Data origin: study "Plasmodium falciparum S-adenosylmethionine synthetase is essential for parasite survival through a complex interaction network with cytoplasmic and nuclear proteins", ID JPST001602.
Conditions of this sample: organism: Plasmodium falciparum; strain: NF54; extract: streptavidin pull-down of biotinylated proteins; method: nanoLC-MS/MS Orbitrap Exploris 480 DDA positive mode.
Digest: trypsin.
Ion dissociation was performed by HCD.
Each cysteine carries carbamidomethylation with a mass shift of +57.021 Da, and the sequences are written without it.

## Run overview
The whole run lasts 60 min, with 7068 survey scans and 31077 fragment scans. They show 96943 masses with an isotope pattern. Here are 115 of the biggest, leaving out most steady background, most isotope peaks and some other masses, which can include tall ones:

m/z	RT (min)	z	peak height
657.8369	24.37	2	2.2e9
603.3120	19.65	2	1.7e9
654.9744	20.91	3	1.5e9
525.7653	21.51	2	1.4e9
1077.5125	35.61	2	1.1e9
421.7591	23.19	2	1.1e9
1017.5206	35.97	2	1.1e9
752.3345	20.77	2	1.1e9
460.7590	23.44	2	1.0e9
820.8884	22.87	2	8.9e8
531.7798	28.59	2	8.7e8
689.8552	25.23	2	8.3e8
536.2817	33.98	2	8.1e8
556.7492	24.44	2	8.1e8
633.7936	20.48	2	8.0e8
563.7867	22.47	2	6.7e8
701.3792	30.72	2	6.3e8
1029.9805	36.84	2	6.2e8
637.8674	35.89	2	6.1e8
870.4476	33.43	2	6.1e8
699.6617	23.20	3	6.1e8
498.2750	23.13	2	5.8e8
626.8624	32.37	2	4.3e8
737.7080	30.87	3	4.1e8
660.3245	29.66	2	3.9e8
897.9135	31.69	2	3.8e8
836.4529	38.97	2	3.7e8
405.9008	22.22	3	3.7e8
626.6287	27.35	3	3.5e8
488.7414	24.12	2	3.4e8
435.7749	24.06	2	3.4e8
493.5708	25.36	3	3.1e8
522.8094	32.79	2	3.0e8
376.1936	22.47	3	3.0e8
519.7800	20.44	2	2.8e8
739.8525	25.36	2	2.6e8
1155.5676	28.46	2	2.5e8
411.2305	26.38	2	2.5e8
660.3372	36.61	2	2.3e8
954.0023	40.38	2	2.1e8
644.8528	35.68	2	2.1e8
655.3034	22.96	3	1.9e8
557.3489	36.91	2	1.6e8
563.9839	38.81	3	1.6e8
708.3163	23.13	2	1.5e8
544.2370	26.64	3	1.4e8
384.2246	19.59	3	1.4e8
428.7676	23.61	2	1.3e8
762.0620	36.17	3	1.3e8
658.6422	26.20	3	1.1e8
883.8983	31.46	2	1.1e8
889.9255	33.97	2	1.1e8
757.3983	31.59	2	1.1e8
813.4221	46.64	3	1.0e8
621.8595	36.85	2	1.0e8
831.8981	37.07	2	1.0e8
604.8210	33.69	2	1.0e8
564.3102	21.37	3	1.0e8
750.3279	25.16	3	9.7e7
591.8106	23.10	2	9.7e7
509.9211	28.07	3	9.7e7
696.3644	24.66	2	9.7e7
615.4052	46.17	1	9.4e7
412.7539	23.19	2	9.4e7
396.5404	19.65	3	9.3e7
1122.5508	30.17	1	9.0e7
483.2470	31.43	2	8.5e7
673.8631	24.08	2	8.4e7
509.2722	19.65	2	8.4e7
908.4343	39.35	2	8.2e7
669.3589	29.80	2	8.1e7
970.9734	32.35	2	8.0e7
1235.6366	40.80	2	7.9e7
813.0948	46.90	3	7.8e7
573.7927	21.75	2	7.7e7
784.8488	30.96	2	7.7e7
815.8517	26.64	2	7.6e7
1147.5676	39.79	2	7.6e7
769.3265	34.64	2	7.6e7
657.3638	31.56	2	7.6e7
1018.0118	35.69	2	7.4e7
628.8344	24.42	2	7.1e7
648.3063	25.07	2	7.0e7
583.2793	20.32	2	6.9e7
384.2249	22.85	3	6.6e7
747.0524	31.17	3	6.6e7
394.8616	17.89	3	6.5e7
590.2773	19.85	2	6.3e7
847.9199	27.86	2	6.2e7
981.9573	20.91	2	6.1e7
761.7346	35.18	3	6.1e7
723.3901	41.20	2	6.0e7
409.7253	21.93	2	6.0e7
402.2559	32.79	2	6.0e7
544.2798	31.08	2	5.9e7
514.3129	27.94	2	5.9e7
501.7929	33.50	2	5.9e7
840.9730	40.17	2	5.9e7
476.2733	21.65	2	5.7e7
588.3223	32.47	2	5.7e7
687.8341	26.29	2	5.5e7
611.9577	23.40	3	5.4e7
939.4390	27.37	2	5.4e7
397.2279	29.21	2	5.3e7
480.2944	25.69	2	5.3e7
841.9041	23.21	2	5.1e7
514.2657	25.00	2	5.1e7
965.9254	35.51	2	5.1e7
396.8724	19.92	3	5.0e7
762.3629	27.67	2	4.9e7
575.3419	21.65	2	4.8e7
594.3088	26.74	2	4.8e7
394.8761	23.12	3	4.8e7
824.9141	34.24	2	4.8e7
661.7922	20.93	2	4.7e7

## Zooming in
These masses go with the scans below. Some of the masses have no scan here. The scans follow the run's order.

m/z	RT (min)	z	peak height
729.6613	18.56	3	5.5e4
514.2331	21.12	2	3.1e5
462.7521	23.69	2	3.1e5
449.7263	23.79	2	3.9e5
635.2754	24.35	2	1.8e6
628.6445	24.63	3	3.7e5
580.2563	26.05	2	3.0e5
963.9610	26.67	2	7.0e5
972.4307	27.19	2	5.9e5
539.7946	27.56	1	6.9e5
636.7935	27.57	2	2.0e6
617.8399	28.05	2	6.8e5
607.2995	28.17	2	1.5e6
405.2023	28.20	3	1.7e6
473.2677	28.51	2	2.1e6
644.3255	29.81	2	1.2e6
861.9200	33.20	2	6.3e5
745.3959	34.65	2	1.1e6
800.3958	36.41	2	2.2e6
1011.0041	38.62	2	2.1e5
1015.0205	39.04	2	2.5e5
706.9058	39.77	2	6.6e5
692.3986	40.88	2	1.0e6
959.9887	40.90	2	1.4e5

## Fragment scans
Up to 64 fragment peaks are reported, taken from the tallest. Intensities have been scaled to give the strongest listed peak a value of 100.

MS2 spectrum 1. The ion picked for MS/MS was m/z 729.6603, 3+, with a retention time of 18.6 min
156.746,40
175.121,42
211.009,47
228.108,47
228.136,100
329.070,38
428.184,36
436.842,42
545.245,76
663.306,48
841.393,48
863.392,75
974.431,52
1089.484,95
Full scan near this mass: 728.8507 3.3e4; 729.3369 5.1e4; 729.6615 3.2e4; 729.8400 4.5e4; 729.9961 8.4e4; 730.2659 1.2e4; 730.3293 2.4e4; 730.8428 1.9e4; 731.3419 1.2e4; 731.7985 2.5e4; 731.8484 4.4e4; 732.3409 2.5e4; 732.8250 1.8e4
Ranked matches:
#1 VSEHTWTEQPEAESSQADR	high, 90%
Annotated peaks:
- 175.121: y1
- 663.306: y6
- 863.392: y8
- 1089.484: y10
- 545.245: y10^2+
- 841.393: b7
- 974.431: y9-H2O

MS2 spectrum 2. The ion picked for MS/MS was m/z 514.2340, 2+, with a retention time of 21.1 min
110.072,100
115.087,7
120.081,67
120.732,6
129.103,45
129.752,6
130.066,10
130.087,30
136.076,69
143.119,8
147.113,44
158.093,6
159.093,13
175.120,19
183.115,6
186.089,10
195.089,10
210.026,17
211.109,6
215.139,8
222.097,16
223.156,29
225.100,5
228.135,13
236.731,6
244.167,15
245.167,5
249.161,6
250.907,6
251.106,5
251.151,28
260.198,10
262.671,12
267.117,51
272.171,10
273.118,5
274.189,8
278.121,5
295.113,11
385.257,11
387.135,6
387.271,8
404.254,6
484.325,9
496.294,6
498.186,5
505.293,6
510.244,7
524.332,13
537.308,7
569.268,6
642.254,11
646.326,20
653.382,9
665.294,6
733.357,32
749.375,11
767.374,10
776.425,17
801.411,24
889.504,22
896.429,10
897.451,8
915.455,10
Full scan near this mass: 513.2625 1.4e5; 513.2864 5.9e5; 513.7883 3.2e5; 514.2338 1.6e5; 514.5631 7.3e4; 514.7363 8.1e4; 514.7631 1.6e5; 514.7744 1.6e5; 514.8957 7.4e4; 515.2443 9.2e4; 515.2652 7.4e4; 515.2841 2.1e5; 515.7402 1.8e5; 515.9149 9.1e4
Ranked matches:
#1 MYSPECIK	very high, 99%
Annotated peaks:
- 147.113: y1
- 260.198: y2
- 646.326: y5
- 733.357: y6
- 896.429: y7
- 295.113: b2
- 129.103: y1-H2O
- 130.087: y1-NH3
- 267.117: a2
- 387.135: int. PEC
- 136.076: immonium Y

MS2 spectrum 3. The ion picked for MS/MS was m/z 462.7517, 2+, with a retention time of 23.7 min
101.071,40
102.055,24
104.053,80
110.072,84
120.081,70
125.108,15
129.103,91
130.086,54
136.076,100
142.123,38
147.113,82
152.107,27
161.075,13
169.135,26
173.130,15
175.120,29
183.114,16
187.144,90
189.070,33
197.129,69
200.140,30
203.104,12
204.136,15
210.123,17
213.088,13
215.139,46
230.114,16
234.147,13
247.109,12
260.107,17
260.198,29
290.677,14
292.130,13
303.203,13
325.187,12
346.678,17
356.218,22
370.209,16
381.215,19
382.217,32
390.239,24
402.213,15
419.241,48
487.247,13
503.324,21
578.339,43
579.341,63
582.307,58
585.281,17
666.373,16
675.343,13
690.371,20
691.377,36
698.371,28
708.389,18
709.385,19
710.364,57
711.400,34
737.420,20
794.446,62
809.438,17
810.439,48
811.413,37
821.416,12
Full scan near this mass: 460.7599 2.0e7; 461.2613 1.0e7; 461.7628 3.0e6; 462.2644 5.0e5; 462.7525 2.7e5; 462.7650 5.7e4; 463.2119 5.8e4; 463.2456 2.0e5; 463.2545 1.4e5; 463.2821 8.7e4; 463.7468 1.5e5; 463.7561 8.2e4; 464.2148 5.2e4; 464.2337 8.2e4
Ranked matches:
#1 LTQYPFR	high, 90%
Annotated peaks:
- 175.120: y1
- 419.241: y3
- 582.307: y4
- 710.364: y5
- 811.413: y6
- 215.139: b2
- 402.213: y3-NH3
- 197.129: b2-H2O
- 325.187: b3-H2O
- 187.144: a2
- 101.071: immonium Q
- 120.081: immonium F
- 136.076: immonium Y

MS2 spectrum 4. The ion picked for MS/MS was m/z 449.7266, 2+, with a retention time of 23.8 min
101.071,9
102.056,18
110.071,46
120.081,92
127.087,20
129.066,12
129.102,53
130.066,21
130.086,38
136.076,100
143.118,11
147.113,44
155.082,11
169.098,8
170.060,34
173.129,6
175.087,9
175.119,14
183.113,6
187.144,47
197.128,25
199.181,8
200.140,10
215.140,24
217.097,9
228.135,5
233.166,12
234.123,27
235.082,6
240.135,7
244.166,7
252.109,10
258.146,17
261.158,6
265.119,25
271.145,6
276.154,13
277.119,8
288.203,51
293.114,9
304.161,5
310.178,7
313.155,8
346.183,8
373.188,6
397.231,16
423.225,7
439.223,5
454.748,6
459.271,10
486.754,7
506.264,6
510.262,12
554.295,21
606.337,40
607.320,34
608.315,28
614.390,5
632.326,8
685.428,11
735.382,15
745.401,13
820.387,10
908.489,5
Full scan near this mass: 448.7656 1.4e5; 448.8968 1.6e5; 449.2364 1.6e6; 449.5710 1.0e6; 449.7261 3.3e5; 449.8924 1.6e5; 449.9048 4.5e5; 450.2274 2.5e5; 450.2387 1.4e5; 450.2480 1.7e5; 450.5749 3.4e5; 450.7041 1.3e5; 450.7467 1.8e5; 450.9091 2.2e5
Ranked matches: unknown

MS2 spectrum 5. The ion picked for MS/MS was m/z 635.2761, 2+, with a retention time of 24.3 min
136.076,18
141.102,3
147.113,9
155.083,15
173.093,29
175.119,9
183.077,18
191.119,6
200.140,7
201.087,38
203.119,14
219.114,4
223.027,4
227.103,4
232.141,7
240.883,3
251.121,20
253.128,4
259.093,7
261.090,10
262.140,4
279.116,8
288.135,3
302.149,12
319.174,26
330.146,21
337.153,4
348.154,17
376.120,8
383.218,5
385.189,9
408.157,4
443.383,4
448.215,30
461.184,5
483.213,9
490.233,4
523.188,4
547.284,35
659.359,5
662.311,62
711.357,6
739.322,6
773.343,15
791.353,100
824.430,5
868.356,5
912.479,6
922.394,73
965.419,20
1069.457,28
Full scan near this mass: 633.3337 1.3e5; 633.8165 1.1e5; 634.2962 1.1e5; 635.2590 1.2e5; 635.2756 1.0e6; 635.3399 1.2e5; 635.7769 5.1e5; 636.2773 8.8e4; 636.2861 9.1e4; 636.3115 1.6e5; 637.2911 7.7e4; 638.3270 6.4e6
Ranked matches:
#1 EAFMEDVESGR	very high, 99%
Annotated peaks:
- 175.119: y1
- 232.141: y2
- 319.174: y3
- 448.215: y4
- 547.284: y5
- 662.311: y6
- 791.353: y7
- 922.394: y8
- 1069.457: y9
- 201.087: b2
- 348.154: b3
- 302.149: y3-NH3
- 773.343: y7-H2O
- 183.077: b2-H2O
- 330.146: b3-H2O
- 461.184: b4-H2O
- 173.093: a2
- 191.119: int. AF-CO
- 219.114: int. AF
- 251.121: int. FM-CO
- 261.090: int. ME
- 279.116: int. FM
- 376.120: int. MED
- 408.157: int. FME
- 523.188: int. FMED

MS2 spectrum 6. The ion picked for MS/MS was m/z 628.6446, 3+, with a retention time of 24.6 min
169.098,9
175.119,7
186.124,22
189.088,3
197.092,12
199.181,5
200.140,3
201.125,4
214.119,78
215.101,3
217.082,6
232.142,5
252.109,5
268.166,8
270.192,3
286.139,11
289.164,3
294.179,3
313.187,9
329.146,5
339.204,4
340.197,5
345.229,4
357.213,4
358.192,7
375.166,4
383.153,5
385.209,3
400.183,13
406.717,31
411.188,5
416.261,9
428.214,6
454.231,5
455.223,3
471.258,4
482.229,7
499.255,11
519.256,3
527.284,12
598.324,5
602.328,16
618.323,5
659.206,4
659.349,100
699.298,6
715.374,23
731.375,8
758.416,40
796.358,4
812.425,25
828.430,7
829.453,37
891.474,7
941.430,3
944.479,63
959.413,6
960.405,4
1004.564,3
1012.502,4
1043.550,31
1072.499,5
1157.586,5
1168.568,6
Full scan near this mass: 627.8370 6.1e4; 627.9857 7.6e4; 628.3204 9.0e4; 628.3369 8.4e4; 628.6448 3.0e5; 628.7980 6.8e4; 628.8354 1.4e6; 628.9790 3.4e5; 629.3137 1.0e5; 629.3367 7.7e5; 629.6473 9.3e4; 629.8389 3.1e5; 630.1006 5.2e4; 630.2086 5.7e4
Ranked matches:
#1 DEPNKDPYLPPVTENR	very high, 99%
Annotated peaks:
- 175.119: y1
- 289.164: y2
- 519.256: y4
- 618.323: y5
- 715.374: y6
- 358.192: y6^2+
- 812.425: y7
- 406.717: y7^2+
- 699.298: b6
- 796.358: b7
- 959.413: b8
- 1072.499: b9
- 217.082: a2

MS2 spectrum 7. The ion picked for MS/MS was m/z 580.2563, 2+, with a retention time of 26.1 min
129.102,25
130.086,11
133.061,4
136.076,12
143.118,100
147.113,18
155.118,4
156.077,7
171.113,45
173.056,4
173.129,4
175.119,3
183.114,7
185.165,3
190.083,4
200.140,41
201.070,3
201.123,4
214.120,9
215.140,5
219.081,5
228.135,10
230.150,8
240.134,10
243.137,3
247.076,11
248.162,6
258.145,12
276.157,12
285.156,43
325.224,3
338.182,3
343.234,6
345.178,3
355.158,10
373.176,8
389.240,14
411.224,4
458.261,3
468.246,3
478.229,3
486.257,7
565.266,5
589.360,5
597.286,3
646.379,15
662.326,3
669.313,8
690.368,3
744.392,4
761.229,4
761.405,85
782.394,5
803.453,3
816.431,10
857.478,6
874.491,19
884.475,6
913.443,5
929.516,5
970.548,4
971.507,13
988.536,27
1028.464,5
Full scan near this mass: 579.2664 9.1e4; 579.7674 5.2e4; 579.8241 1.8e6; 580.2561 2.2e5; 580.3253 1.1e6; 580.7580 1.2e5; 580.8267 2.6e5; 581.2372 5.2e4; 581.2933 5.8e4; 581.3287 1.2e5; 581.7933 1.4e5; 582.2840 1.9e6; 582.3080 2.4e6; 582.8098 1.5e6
Ranked matches:
#1 MDMIEEYTK	high, 90%
Annotated peaks:
- 147.113: y1
- 248.162: y2
- 411.224: y3
- 669.313: y5
- 782.394: y6
- 913.443: y7
- 1028.464: y8
- 247.076: b2
- 129.102: y1-H2O
- 130.086: y1-NH3
- 230.150: y2-H2O
- 219.081: a2
- 136.076: immonium Y

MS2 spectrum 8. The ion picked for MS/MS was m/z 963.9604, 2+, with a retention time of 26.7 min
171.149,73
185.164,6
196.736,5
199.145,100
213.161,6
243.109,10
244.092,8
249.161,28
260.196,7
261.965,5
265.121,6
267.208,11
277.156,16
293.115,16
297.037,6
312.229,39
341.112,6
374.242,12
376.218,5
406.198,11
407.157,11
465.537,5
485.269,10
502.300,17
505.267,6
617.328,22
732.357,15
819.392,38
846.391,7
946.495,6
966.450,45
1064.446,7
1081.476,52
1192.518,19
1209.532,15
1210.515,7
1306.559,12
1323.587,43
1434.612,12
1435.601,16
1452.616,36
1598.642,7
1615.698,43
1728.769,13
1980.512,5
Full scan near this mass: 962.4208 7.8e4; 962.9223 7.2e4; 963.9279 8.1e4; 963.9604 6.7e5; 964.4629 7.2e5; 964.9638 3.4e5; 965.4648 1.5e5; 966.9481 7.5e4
Ranked matches:
#1 VVIYENQDFSDDQNLK	very high, 99%
Annotated peaks:
- 260.196: y2
- 374.242: y3
- 502.300: y4
- 617.328: y5
- 732.357: y6
- 819.392: y7
- 966.450: y8
- 1081.476: y9
- 1209.532: y10
- 1323.587: y11
- 1452.616: y12
- 1615.698: y13
- 1728.769: y14
- 199.145: b2
- 312.229: b3
- 485.269: y4-NH3
- 1064.446: y9-NH3
- 1192.518: y10-NH3
- 1306.559: y11-NH3
- 1434.612: y12-H2O
- 1435.601: y12-NH3
- 1598.642: y13-NH3
- 171.149: a2
- 185.164: int. VI-CO
- 213.161: int. VI
- 243.109: int. NQ
- 244.092: int. EN
- 249.161: int. IY-CO
- 265.121: int. YE-CO
- 277.156: int. IY
- 293.115: int. YE
- 406.198: int. IYE
- 407.157: int. YEN
- 505.267: int. VIYE

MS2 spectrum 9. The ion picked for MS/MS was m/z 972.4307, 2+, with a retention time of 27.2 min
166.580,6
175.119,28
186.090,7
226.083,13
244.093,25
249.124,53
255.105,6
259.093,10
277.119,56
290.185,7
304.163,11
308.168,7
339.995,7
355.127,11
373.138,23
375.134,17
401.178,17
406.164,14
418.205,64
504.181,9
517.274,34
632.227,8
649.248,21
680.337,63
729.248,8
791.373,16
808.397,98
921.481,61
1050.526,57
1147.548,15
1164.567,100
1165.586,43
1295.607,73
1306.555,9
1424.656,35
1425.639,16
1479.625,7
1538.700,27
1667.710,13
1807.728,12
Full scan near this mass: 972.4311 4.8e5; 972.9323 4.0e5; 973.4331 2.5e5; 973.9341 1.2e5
Ranked matches:
#1 FEENEMNEIQYVNER	very high, 99%
Annotated peaks:
- 175.119: y1
- 304.163: y2
- 418.205: y3
- 517.274: y4
- 680.337: y5
- 808.397: y6
- 921.481: y7
- 1050.526: y8
- 1164.567: y9
- 1295.607: y10
- 1424.656: y11
- 1538.700: y12
- 277.119: b2
- 406.164: b3
- 649.248: b5
- 401.178: y3-NH3
- 791.373: y6-NH3
- 1147.548: y9-NH3
- 632.227: b5-NH3
- 249.124: a2
- 226.083: int. EN-H2O
- 244.093: int. EN
- 259.093: int. EE
- 355.127: int. EEN-H2O
- 373.138: int. EEN
- 375.134: int. NEM
- 504.181: int. ENEM

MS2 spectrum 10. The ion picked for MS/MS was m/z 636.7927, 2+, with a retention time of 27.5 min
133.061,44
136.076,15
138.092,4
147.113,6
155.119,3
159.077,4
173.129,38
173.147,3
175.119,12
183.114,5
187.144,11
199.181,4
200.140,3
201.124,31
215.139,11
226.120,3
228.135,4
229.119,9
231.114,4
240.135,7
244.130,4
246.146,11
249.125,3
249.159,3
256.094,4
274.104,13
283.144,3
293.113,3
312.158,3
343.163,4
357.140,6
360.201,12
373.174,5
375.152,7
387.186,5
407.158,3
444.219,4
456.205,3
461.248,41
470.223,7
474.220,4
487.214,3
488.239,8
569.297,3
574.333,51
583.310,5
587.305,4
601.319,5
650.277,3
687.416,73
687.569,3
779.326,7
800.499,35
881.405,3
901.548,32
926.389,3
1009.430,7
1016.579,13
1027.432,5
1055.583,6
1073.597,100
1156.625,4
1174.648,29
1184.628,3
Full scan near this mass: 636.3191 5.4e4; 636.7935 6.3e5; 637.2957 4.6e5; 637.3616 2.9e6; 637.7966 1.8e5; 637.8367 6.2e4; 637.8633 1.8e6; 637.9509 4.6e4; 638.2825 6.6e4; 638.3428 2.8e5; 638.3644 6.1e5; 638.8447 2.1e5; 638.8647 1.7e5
Ranked matches:
#1 DKNEYEFTLN	high, 90%
Annotated peaks:
- 133.061: y1
- 246.146: y2
- 244.130: b2
- 487.214: b4
- 650.277: b5
- 779.326: b6
- 926.389: b7
- 1027.432: b8
- 228.135: y2-H2O
- 229.119: y2-NH3
- 226.120: b2-H2O
- 1009.430: b8-H2O
- 136.076: immonium Y

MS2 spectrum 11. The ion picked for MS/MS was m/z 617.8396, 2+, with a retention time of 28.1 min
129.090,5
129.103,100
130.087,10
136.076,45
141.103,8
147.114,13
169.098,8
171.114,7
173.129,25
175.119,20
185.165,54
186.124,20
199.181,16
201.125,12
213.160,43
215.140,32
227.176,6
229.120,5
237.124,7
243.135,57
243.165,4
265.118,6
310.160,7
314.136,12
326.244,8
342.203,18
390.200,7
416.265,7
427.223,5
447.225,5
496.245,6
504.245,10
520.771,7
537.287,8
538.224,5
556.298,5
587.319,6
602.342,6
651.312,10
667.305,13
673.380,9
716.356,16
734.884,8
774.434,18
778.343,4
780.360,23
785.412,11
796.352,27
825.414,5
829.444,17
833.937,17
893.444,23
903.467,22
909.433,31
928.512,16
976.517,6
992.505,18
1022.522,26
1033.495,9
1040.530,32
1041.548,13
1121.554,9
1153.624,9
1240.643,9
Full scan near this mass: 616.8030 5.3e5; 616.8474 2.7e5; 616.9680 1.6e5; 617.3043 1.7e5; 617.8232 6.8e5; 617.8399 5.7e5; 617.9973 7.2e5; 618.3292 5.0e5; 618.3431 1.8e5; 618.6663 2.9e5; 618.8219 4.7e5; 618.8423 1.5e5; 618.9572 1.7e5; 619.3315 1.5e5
Ranked matches:
#1 LVILEYNNEK	very high, 99%
Annotated peaks:
- 147.114: y1
- 390.200: y3
- 504.245: y4
- 667.305: y5
- 796.352: y6
- 909.433: y7
- 1022.522: y8
- 213.160: b2
- 326.244: b3
- 129.103: y1-H2O
- 130.087: y1-NH3
- 778.343: y6-H2O
- 185.165: a2
- 136.076: immonium Y
Probable co-eluting peptide: GKPTDLSIHETAWGLAR [z=3] - y1 175.119, b2 186.124, y4 416.265, y5 602.342, y6 673.380, y7 774.434, y8 903.467, y9 1040.530, y10 1153.624, y11 1240.643

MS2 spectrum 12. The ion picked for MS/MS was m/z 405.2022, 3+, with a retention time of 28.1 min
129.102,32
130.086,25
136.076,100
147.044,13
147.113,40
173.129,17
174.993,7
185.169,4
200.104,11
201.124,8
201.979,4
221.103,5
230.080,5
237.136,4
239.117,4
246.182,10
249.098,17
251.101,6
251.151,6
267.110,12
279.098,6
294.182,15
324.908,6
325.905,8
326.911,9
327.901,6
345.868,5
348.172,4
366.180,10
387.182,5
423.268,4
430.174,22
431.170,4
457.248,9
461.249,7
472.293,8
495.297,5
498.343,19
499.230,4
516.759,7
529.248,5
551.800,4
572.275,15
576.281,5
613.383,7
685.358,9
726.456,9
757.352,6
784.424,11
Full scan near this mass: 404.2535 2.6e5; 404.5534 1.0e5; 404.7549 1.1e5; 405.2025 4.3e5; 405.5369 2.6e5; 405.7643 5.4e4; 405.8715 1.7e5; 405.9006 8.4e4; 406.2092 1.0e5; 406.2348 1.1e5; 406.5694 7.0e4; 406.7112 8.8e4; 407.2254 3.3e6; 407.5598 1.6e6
Ranked matches:
#1 YEHVLDYFK	very high, 99%
Annotated peaks:
- 147.113: y1
- 294.182: y2
- 457.248: y3
- 572.275: y4
- 685.358: y5
- 784.424: y6
- 461.249: y7^2+
- 430.174: b3
- 529.248: b4
- 757.352: b6
- 129.102: y1-H2O
- 130.086: y1-NH3
- 516.759: y8-H2O^2+
- 237.136: int. HV
- 239.117: int. EH-CO
- 249.098: int. EH-H2O
- 267.110: int. EH
- 279.098: int. DY
- 366.180: int. EHV
- 136.076: immonium Y

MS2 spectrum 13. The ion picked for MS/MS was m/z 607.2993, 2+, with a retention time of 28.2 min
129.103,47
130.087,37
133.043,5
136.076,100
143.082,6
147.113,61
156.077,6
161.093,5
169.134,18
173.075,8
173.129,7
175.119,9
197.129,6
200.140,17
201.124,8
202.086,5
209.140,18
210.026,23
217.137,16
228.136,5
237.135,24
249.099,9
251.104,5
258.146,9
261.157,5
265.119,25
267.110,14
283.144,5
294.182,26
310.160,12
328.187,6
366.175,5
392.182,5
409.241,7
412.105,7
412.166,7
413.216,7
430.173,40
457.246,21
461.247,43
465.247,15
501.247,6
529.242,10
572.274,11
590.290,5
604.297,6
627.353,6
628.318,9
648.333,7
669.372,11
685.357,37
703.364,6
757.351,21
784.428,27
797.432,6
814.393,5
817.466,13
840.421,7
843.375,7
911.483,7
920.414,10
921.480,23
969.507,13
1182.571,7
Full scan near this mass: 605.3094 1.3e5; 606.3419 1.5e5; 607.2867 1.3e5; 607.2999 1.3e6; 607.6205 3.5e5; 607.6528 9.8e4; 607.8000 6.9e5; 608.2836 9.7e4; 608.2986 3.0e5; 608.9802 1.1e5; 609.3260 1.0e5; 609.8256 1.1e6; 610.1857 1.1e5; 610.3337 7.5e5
Same neutral mass as scan 12, in a different charge state and at about the same time. Shared peaks include that scan's b6, y1, y2, y3, y4, y5, y6 and y7^2+.
Ranked matches:
#1 YEHVLDYFK	very high, 99%
Annotated peaks:
- 147.113: y1
- 294.182: y2
- 457.246: y3
- 572.274: y4
- 685.357: y5
- 784.428: y6
- 921.480: y7
- 461.247: y7^2+
- 430.173: b3
- 529.242: b4
- 757.351: b6
- 920.414: b7
- 129.103: y1-H2O
- 130.087: y1-NH3
- 412.166: b3-H2O
- 501.247: a4
- 209.140: int. HV-CO
- 237.135: int. HV
- 249.099: int. EH-H2O
- 267.110: int. EH
- 328.187: int. VLD
- 366.175: int. EHV
- 392.182: int. LDY
- 465.247: int. HVLD
- 136.076: immonium Y

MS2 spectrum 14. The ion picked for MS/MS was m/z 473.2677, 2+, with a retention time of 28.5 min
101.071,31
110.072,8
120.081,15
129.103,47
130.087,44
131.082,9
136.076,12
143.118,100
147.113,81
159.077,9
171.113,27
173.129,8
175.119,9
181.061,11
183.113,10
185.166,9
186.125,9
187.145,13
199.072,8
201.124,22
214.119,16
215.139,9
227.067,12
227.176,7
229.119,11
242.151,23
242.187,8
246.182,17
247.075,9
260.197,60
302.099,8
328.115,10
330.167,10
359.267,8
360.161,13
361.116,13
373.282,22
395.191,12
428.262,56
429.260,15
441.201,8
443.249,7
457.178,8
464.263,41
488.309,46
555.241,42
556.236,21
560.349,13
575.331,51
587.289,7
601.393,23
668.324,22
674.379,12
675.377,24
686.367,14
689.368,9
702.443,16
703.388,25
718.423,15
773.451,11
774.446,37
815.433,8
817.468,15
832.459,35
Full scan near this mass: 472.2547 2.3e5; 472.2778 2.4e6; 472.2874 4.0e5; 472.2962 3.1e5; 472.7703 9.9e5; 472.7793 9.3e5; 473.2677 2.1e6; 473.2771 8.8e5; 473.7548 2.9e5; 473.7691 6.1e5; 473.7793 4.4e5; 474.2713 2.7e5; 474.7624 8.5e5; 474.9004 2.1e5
Ranked matches:
#1 QDTLDILK	very high, 99%
Annotated peaks:
- 147.113: y1
- 260.197: y2
- 373.282: y3
- 488.309: y4
- 601.393: y5
- 702.443: y6
- 817.468: y7
- 129.103: y1-H2O
- 130.087: y1-NH3
- 242.187: y2-H2O
- 227.067: b2-NH3
- 328.115: b3-NH3
- 441.201: b4-NH3
- 555.241: b5-H2O
- 668.324: b6-H2O
- 101.071: a1
- 464.263: p-H2O^2+
- 330.167: int. DTL
- 443.249: int. TLDI

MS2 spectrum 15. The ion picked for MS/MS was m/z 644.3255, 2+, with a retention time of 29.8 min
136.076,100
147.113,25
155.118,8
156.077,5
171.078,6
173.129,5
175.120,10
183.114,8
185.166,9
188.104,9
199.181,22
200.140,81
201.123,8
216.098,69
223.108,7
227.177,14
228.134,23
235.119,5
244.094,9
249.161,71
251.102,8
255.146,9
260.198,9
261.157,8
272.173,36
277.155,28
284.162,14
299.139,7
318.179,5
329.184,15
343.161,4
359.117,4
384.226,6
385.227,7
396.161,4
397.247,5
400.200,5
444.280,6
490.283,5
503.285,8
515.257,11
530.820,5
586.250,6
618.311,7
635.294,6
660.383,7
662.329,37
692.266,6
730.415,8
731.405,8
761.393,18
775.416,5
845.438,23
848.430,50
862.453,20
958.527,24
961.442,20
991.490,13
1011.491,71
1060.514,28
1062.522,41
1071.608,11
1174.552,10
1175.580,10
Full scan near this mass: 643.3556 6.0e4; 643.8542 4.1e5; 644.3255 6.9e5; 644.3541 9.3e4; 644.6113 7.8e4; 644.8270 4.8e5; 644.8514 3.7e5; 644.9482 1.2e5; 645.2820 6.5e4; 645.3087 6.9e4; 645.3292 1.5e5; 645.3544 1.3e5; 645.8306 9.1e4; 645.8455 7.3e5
Ranked matches:
#1 LYYSVFNEPR	very high, 99%
Annotated peaks:
- 175.120: y1
- 272.173: y2
- 515.257: y4
- 662.329: y5
- 761.393: y6
- 848.430: y7
- 1011.491: y8
- 1174.552: y9
- 277.155: b2
- 255.146: y2-NH3
- 249.161: a2
- 136.076: immonium Y
Probable co-eluting peptide: ILAESDGIMIAR [z=2] - b2 227.177, y4 490.283, y6 660.383, y7 775.416, y8 862.453, y9 991.490, y10 1062.522

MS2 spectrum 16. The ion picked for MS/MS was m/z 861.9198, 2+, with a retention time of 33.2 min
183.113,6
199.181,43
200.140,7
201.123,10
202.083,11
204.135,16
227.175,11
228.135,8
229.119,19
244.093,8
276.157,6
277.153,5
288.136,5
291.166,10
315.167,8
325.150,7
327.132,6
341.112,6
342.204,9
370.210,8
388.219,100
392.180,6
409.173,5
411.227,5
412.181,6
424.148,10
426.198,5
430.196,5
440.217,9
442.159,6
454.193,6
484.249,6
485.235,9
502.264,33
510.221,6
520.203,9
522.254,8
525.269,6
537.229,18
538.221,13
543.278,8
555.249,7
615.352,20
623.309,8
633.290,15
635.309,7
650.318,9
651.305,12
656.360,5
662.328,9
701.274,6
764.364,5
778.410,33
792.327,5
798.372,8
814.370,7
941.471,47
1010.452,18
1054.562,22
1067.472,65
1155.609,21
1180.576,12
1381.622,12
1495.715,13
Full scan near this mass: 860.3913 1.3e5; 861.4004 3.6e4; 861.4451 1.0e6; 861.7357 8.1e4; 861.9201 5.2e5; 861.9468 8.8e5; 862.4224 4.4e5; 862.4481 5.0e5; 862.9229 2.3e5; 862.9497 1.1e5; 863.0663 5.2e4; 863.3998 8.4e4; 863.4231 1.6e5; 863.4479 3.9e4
Ranked matches:
#1 IDISNIGPDYDMIEK	very high, 99%
Annotated peaks:
- 276.157: y2
- 635.309: y5
- 798.372: y6
- 1010.452: y8
- 1067.472: y9
- 1381.622: y12
- 229.119: b2
- 342.204: b3
- 543.278: b5
- 656.360: b6
- 502.264: y4-H2O
- 411.227: b4-H2O
- 525.269: b5-H2O
- 201.123: a2
- 315.167: int. ISN
- 430.196: int. DISN

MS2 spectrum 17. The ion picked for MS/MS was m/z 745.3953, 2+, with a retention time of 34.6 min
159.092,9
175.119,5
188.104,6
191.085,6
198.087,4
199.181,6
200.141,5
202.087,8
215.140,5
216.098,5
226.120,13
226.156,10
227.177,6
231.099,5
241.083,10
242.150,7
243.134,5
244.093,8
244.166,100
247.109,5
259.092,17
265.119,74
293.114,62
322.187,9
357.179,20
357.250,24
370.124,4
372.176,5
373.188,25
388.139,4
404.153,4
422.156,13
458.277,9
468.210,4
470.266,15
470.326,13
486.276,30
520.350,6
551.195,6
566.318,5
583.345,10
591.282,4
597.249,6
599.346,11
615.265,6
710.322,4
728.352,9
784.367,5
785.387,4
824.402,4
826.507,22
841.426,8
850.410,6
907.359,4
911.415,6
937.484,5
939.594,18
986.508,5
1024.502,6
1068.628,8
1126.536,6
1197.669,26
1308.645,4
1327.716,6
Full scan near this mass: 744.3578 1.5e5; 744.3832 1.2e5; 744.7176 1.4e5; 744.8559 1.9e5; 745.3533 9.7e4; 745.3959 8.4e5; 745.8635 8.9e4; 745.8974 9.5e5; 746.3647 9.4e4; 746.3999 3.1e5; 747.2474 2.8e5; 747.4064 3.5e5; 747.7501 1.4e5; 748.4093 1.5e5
Ranked matches:
#1 YEEELNEILLPK	very high, 99%
Annotated peaks:
- 244.166: y2
- 357.250: y3
- 470.326: y4
- 826.507: y7
- 939.594: y8
- 1068.628: y9
- 1197.669: y10
- 599.346: y10^2+
- 293.114: b2
- 422.156: b3
- 551.195: b4
- 907.359: b7
- 226.156: y2-H2O
- 404.153: b3-H2O
- 265.119: a2
- 199.181: int. IL-CO
- 215.140: int. EL-CO
- 216.098: int. NE-CO
- 227.177: int. IL
- 231.099: int. EE-CO
- 241.083: int. EE-H2O
- 243.134: int. EL
- 244.093: int. NE
- 259.092: int. EE
- 357.179: int. ELN
- 370.124: int. EEE-H2O
- 372.176: int. EEL
- 388.139: int. EEE

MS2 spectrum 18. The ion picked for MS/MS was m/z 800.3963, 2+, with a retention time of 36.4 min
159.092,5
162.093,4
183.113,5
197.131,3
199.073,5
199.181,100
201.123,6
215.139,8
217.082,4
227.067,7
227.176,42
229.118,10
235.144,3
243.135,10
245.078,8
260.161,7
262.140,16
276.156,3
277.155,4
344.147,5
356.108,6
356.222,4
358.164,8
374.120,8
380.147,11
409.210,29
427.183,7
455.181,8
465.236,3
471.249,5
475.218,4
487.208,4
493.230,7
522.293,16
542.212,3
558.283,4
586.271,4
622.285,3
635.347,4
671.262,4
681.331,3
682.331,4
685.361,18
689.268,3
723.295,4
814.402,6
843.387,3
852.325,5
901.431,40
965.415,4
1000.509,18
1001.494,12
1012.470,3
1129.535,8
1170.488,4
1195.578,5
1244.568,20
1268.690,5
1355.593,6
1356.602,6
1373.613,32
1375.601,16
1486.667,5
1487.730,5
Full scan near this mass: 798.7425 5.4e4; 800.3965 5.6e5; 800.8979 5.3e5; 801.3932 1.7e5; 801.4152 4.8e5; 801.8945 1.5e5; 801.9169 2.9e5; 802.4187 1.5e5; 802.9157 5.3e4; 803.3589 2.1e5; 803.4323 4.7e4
Ranked matches:
#1 LLEDEVSEYIFDK	very high, 99%
Annotated peaks:
- 262.140: y2
- 409.210: y3
- 522.293: y4
- 685.361: y5
- 814.402: y6
- 901.431: y7
- 1000.509: y8
- 1129.535: y9
- 1244.568: y10
- 1373.613: y11
- 227.176: b2
- 356.222: b3
- 471.249: b4
- 1355.593: y11-H2O
- 1356.602: y11-NH3
- 199.181: a2
- 199.073: int. SE-H2O
- 201.123: int. EV-CO
- 215.139: int. LE-CO
- 217.082: int. SE
- 227.067: int. ED-H2O
- 229.118: int. EV
- 243.135: int. LE
- 245.078: int. ED
- 277.155: int. YI
- 344.147: int. DEV
- 356.108: int. EDE-H2O
- 358.164: int. LED
- 374.120: int. EDE
- 380.147: int. SEY
- 487.208: int. LEDE
- 493.230: int. SEYI

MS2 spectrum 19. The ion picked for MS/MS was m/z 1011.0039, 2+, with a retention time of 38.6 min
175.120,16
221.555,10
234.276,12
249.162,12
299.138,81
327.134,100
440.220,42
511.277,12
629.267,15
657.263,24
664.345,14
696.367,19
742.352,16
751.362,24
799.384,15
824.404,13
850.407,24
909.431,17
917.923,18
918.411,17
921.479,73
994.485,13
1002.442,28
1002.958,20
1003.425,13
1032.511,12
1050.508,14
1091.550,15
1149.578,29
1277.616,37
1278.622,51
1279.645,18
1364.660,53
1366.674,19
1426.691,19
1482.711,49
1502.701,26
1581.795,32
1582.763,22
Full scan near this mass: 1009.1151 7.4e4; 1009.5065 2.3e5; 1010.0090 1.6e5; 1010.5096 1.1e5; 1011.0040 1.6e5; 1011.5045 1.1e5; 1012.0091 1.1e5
Ranked matches:
#1 YYIVGFEVEPQSVDFTK	very high, 99%
Annotated peaks:
- 696.367: y6
- 824.404: y7
- 921.479: y8
- 1050.508: y9
- 1149.578: y10
- 1278.622: y11
- 1482.711: y13
- 1581.795: y14
- 327.134: b2
- 440.220: b3
- 1032.511: y9-H2O
- 299.138: a2

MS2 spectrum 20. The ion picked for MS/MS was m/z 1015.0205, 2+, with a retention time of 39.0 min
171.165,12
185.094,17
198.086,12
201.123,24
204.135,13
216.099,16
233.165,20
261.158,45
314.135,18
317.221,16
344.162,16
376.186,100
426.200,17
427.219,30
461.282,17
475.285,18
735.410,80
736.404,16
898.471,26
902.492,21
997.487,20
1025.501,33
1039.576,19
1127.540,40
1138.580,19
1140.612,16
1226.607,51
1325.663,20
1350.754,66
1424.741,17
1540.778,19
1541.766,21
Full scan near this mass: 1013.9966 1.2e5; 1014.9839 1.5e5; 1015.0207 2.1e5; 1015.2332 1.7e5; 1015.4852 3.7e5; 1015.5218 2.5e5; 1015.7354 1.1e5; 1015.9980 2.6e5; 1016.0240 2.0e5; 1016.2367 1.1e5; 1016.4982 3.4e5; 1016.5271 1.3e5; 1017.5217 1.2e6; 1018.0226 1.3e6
Ranked matches:
#1 LFDISQVVNDYPYTINK	very high, 99%
Annotated peaks:
- 475.285: y4
- 735.410: y6
- 898.471: y7
- 1127.540: y9
- 1226.607: y10
- 1325.663: y11
- 1540.778: y13
- 261.158: b2
- 376.186: b3
- 902.492: b8
- 233.165: a2
- 198.086: int. SQ-H2O
- 201.123: int. IS
- 216.099: int. SQ
Probable co-eluting peptide: SPELIGAGDQGIM(+15.99)FGYATDETENYMPLTHHYATLLGK [z=4] - b2 185.094, y2 204.135, b3 314.135, y3 317.221, b4 427.219, y9 1039.576, b12 1138.580, y10 1140.612, y12 1350.754

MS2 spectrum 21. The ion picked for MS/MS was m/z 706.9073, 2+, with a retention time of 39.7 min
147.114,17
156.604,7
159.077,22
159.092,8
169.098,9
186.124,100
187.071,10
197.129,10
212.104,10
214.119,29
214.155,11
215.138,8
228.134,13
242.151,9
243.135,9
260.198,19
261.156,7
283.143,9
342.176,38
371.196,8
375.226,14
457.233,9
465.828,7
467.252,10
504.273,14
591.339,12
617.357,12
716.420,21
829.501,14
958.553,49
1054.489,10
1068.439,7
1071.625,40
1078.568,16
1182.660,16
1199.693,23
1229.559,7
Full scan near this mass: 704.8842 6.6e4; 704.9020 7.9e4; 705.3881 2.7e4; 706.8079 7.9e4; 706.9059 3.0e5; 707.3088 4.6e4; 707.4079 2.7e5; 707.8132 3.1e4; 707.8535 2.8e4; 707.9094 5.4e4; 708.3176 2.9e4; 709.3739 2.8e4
Ranked matches:
#1 NVQIEIVLEDLK	very high, 99%
Annotated peaks:
- 147.114: y1
- 260.198: y2
- 375.226: y3
- 504.273: y4
- 617.357: y5
- 716.420: y6
- 829.501: y7
- 958.553: y8
- 1071.625: y9
- 1199.693: y10
- 214.119: b2
- 342.176: b3
- 1182.660: y10-NH3
- 591.339: y10-H2O^2+
- 186.124: a2
- 214.155: int. QI-CO
- 215.138: int. IE-CO
- 228.134: int. VQ
- 242.151: int. QI
- 243.135: int. IE
- 371.196: int. QIE
- 457.233: int. VLED

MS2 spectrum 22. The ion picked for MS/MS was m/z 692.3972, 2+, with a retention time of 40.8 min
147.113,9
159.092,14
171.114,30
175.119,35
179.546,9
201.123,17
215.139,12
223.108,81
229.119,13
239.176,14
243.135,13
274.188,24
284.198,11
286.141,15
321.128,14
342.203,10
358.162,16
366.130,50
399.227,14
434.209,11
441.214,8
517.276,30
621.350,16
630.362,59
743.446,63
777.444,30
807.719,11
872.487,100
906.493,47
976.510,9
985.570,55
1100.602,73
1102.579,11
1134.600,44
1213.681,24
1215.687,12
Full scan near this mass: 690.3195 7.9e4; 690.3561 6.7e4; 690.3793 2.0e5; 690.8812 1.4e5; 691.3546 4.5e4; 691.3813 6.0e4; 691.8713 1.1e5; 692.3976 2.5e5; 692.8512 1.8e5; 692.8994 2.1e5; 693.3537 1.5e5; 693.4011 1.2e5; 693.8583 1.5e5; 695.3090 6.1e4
Ranked matches:
#1 GILDLEIINEVR	very high, 99%
Annotated peaks:
- 175.119: y1
- 274.188: y2
- 517.276: y4
- 630.362: y5
- 743.446: y6
- 872.487: y7
- 985.570: y8
- 1100.602: y9
- 1213.681: y10
- 171.114: b2
- 284.198: b3
- 399.227: b4
- 201.123: int. LD-CO
- 215.139: int. LE-CO
- 229.119: int. LD
- 243.135: int. LE
- 342.203: int. ILD
- 358.162: int. DLE

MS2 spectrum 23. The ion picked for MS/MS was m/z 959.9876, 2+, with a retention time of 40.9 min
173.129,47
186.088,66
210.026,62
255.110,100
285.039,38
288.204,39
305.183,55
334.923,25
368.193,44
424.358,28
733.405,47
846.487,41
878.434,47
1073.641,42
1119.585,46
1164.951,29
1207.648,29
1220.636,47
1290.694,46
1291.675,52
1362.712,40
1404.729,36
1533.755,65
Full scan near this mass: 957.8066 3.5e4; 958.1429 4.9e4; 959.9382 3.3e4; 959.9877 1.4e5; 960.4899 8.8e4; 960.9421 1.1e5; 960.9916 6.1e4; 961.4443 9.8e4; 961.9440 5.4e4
Ranked matches:
#1 NASIEDSENLLSELVSAK	high, 90%
Annotated peaks:
- 305.183: y3
- 733.405: y7
- 846.487: y8
- 1073.641: y10
- 1404.729: y13
- 1533.755: y14
- 186.088: b2
- 255.110: b3-H2O
- 368.193: b4-H2O

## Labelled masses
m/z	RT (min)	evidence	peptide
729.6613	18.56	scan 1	VSEHTWTEQPEAESSQADR
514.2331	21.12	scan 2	MYSPECIK
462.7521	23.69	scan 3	LTQYPFR
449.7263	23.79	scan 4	no label
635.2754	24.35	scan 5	EAFMEDVESGR
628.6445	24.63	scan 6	DEPNKDPYLPPVTENR
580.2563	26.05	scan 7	MDMIEEYTK
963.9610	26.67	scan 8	VVIYENQDFSDDQNLK
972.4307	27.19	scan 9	FEENEMNEIQYVNER
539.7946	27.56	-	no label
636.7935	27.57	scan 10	DKNEYEFTLN
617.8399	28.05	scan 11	LVILEYNNEK
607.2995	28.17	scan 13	YEHVLDYFK
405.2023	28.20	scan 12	YEHVLDYFK
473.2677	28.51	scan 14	QDTLDILK
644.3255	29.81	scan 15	LYYSVFNEPR
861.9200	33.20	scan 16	IDISNIGPDYDMIEK
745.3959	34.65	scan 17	YEEELNEILLPK
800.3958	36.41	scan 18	LLEDEVSEYIFDK
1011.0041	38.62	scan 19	YYIVGFEVEPQSVDFTK
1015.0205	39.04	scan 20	LFDISQVVNDYPYTINK
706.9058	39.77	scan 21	NVQIEIVLEDLK
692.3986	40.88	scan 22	GILDLEIINEVR
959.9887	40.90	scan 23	NASIEDSENLLSELVSAK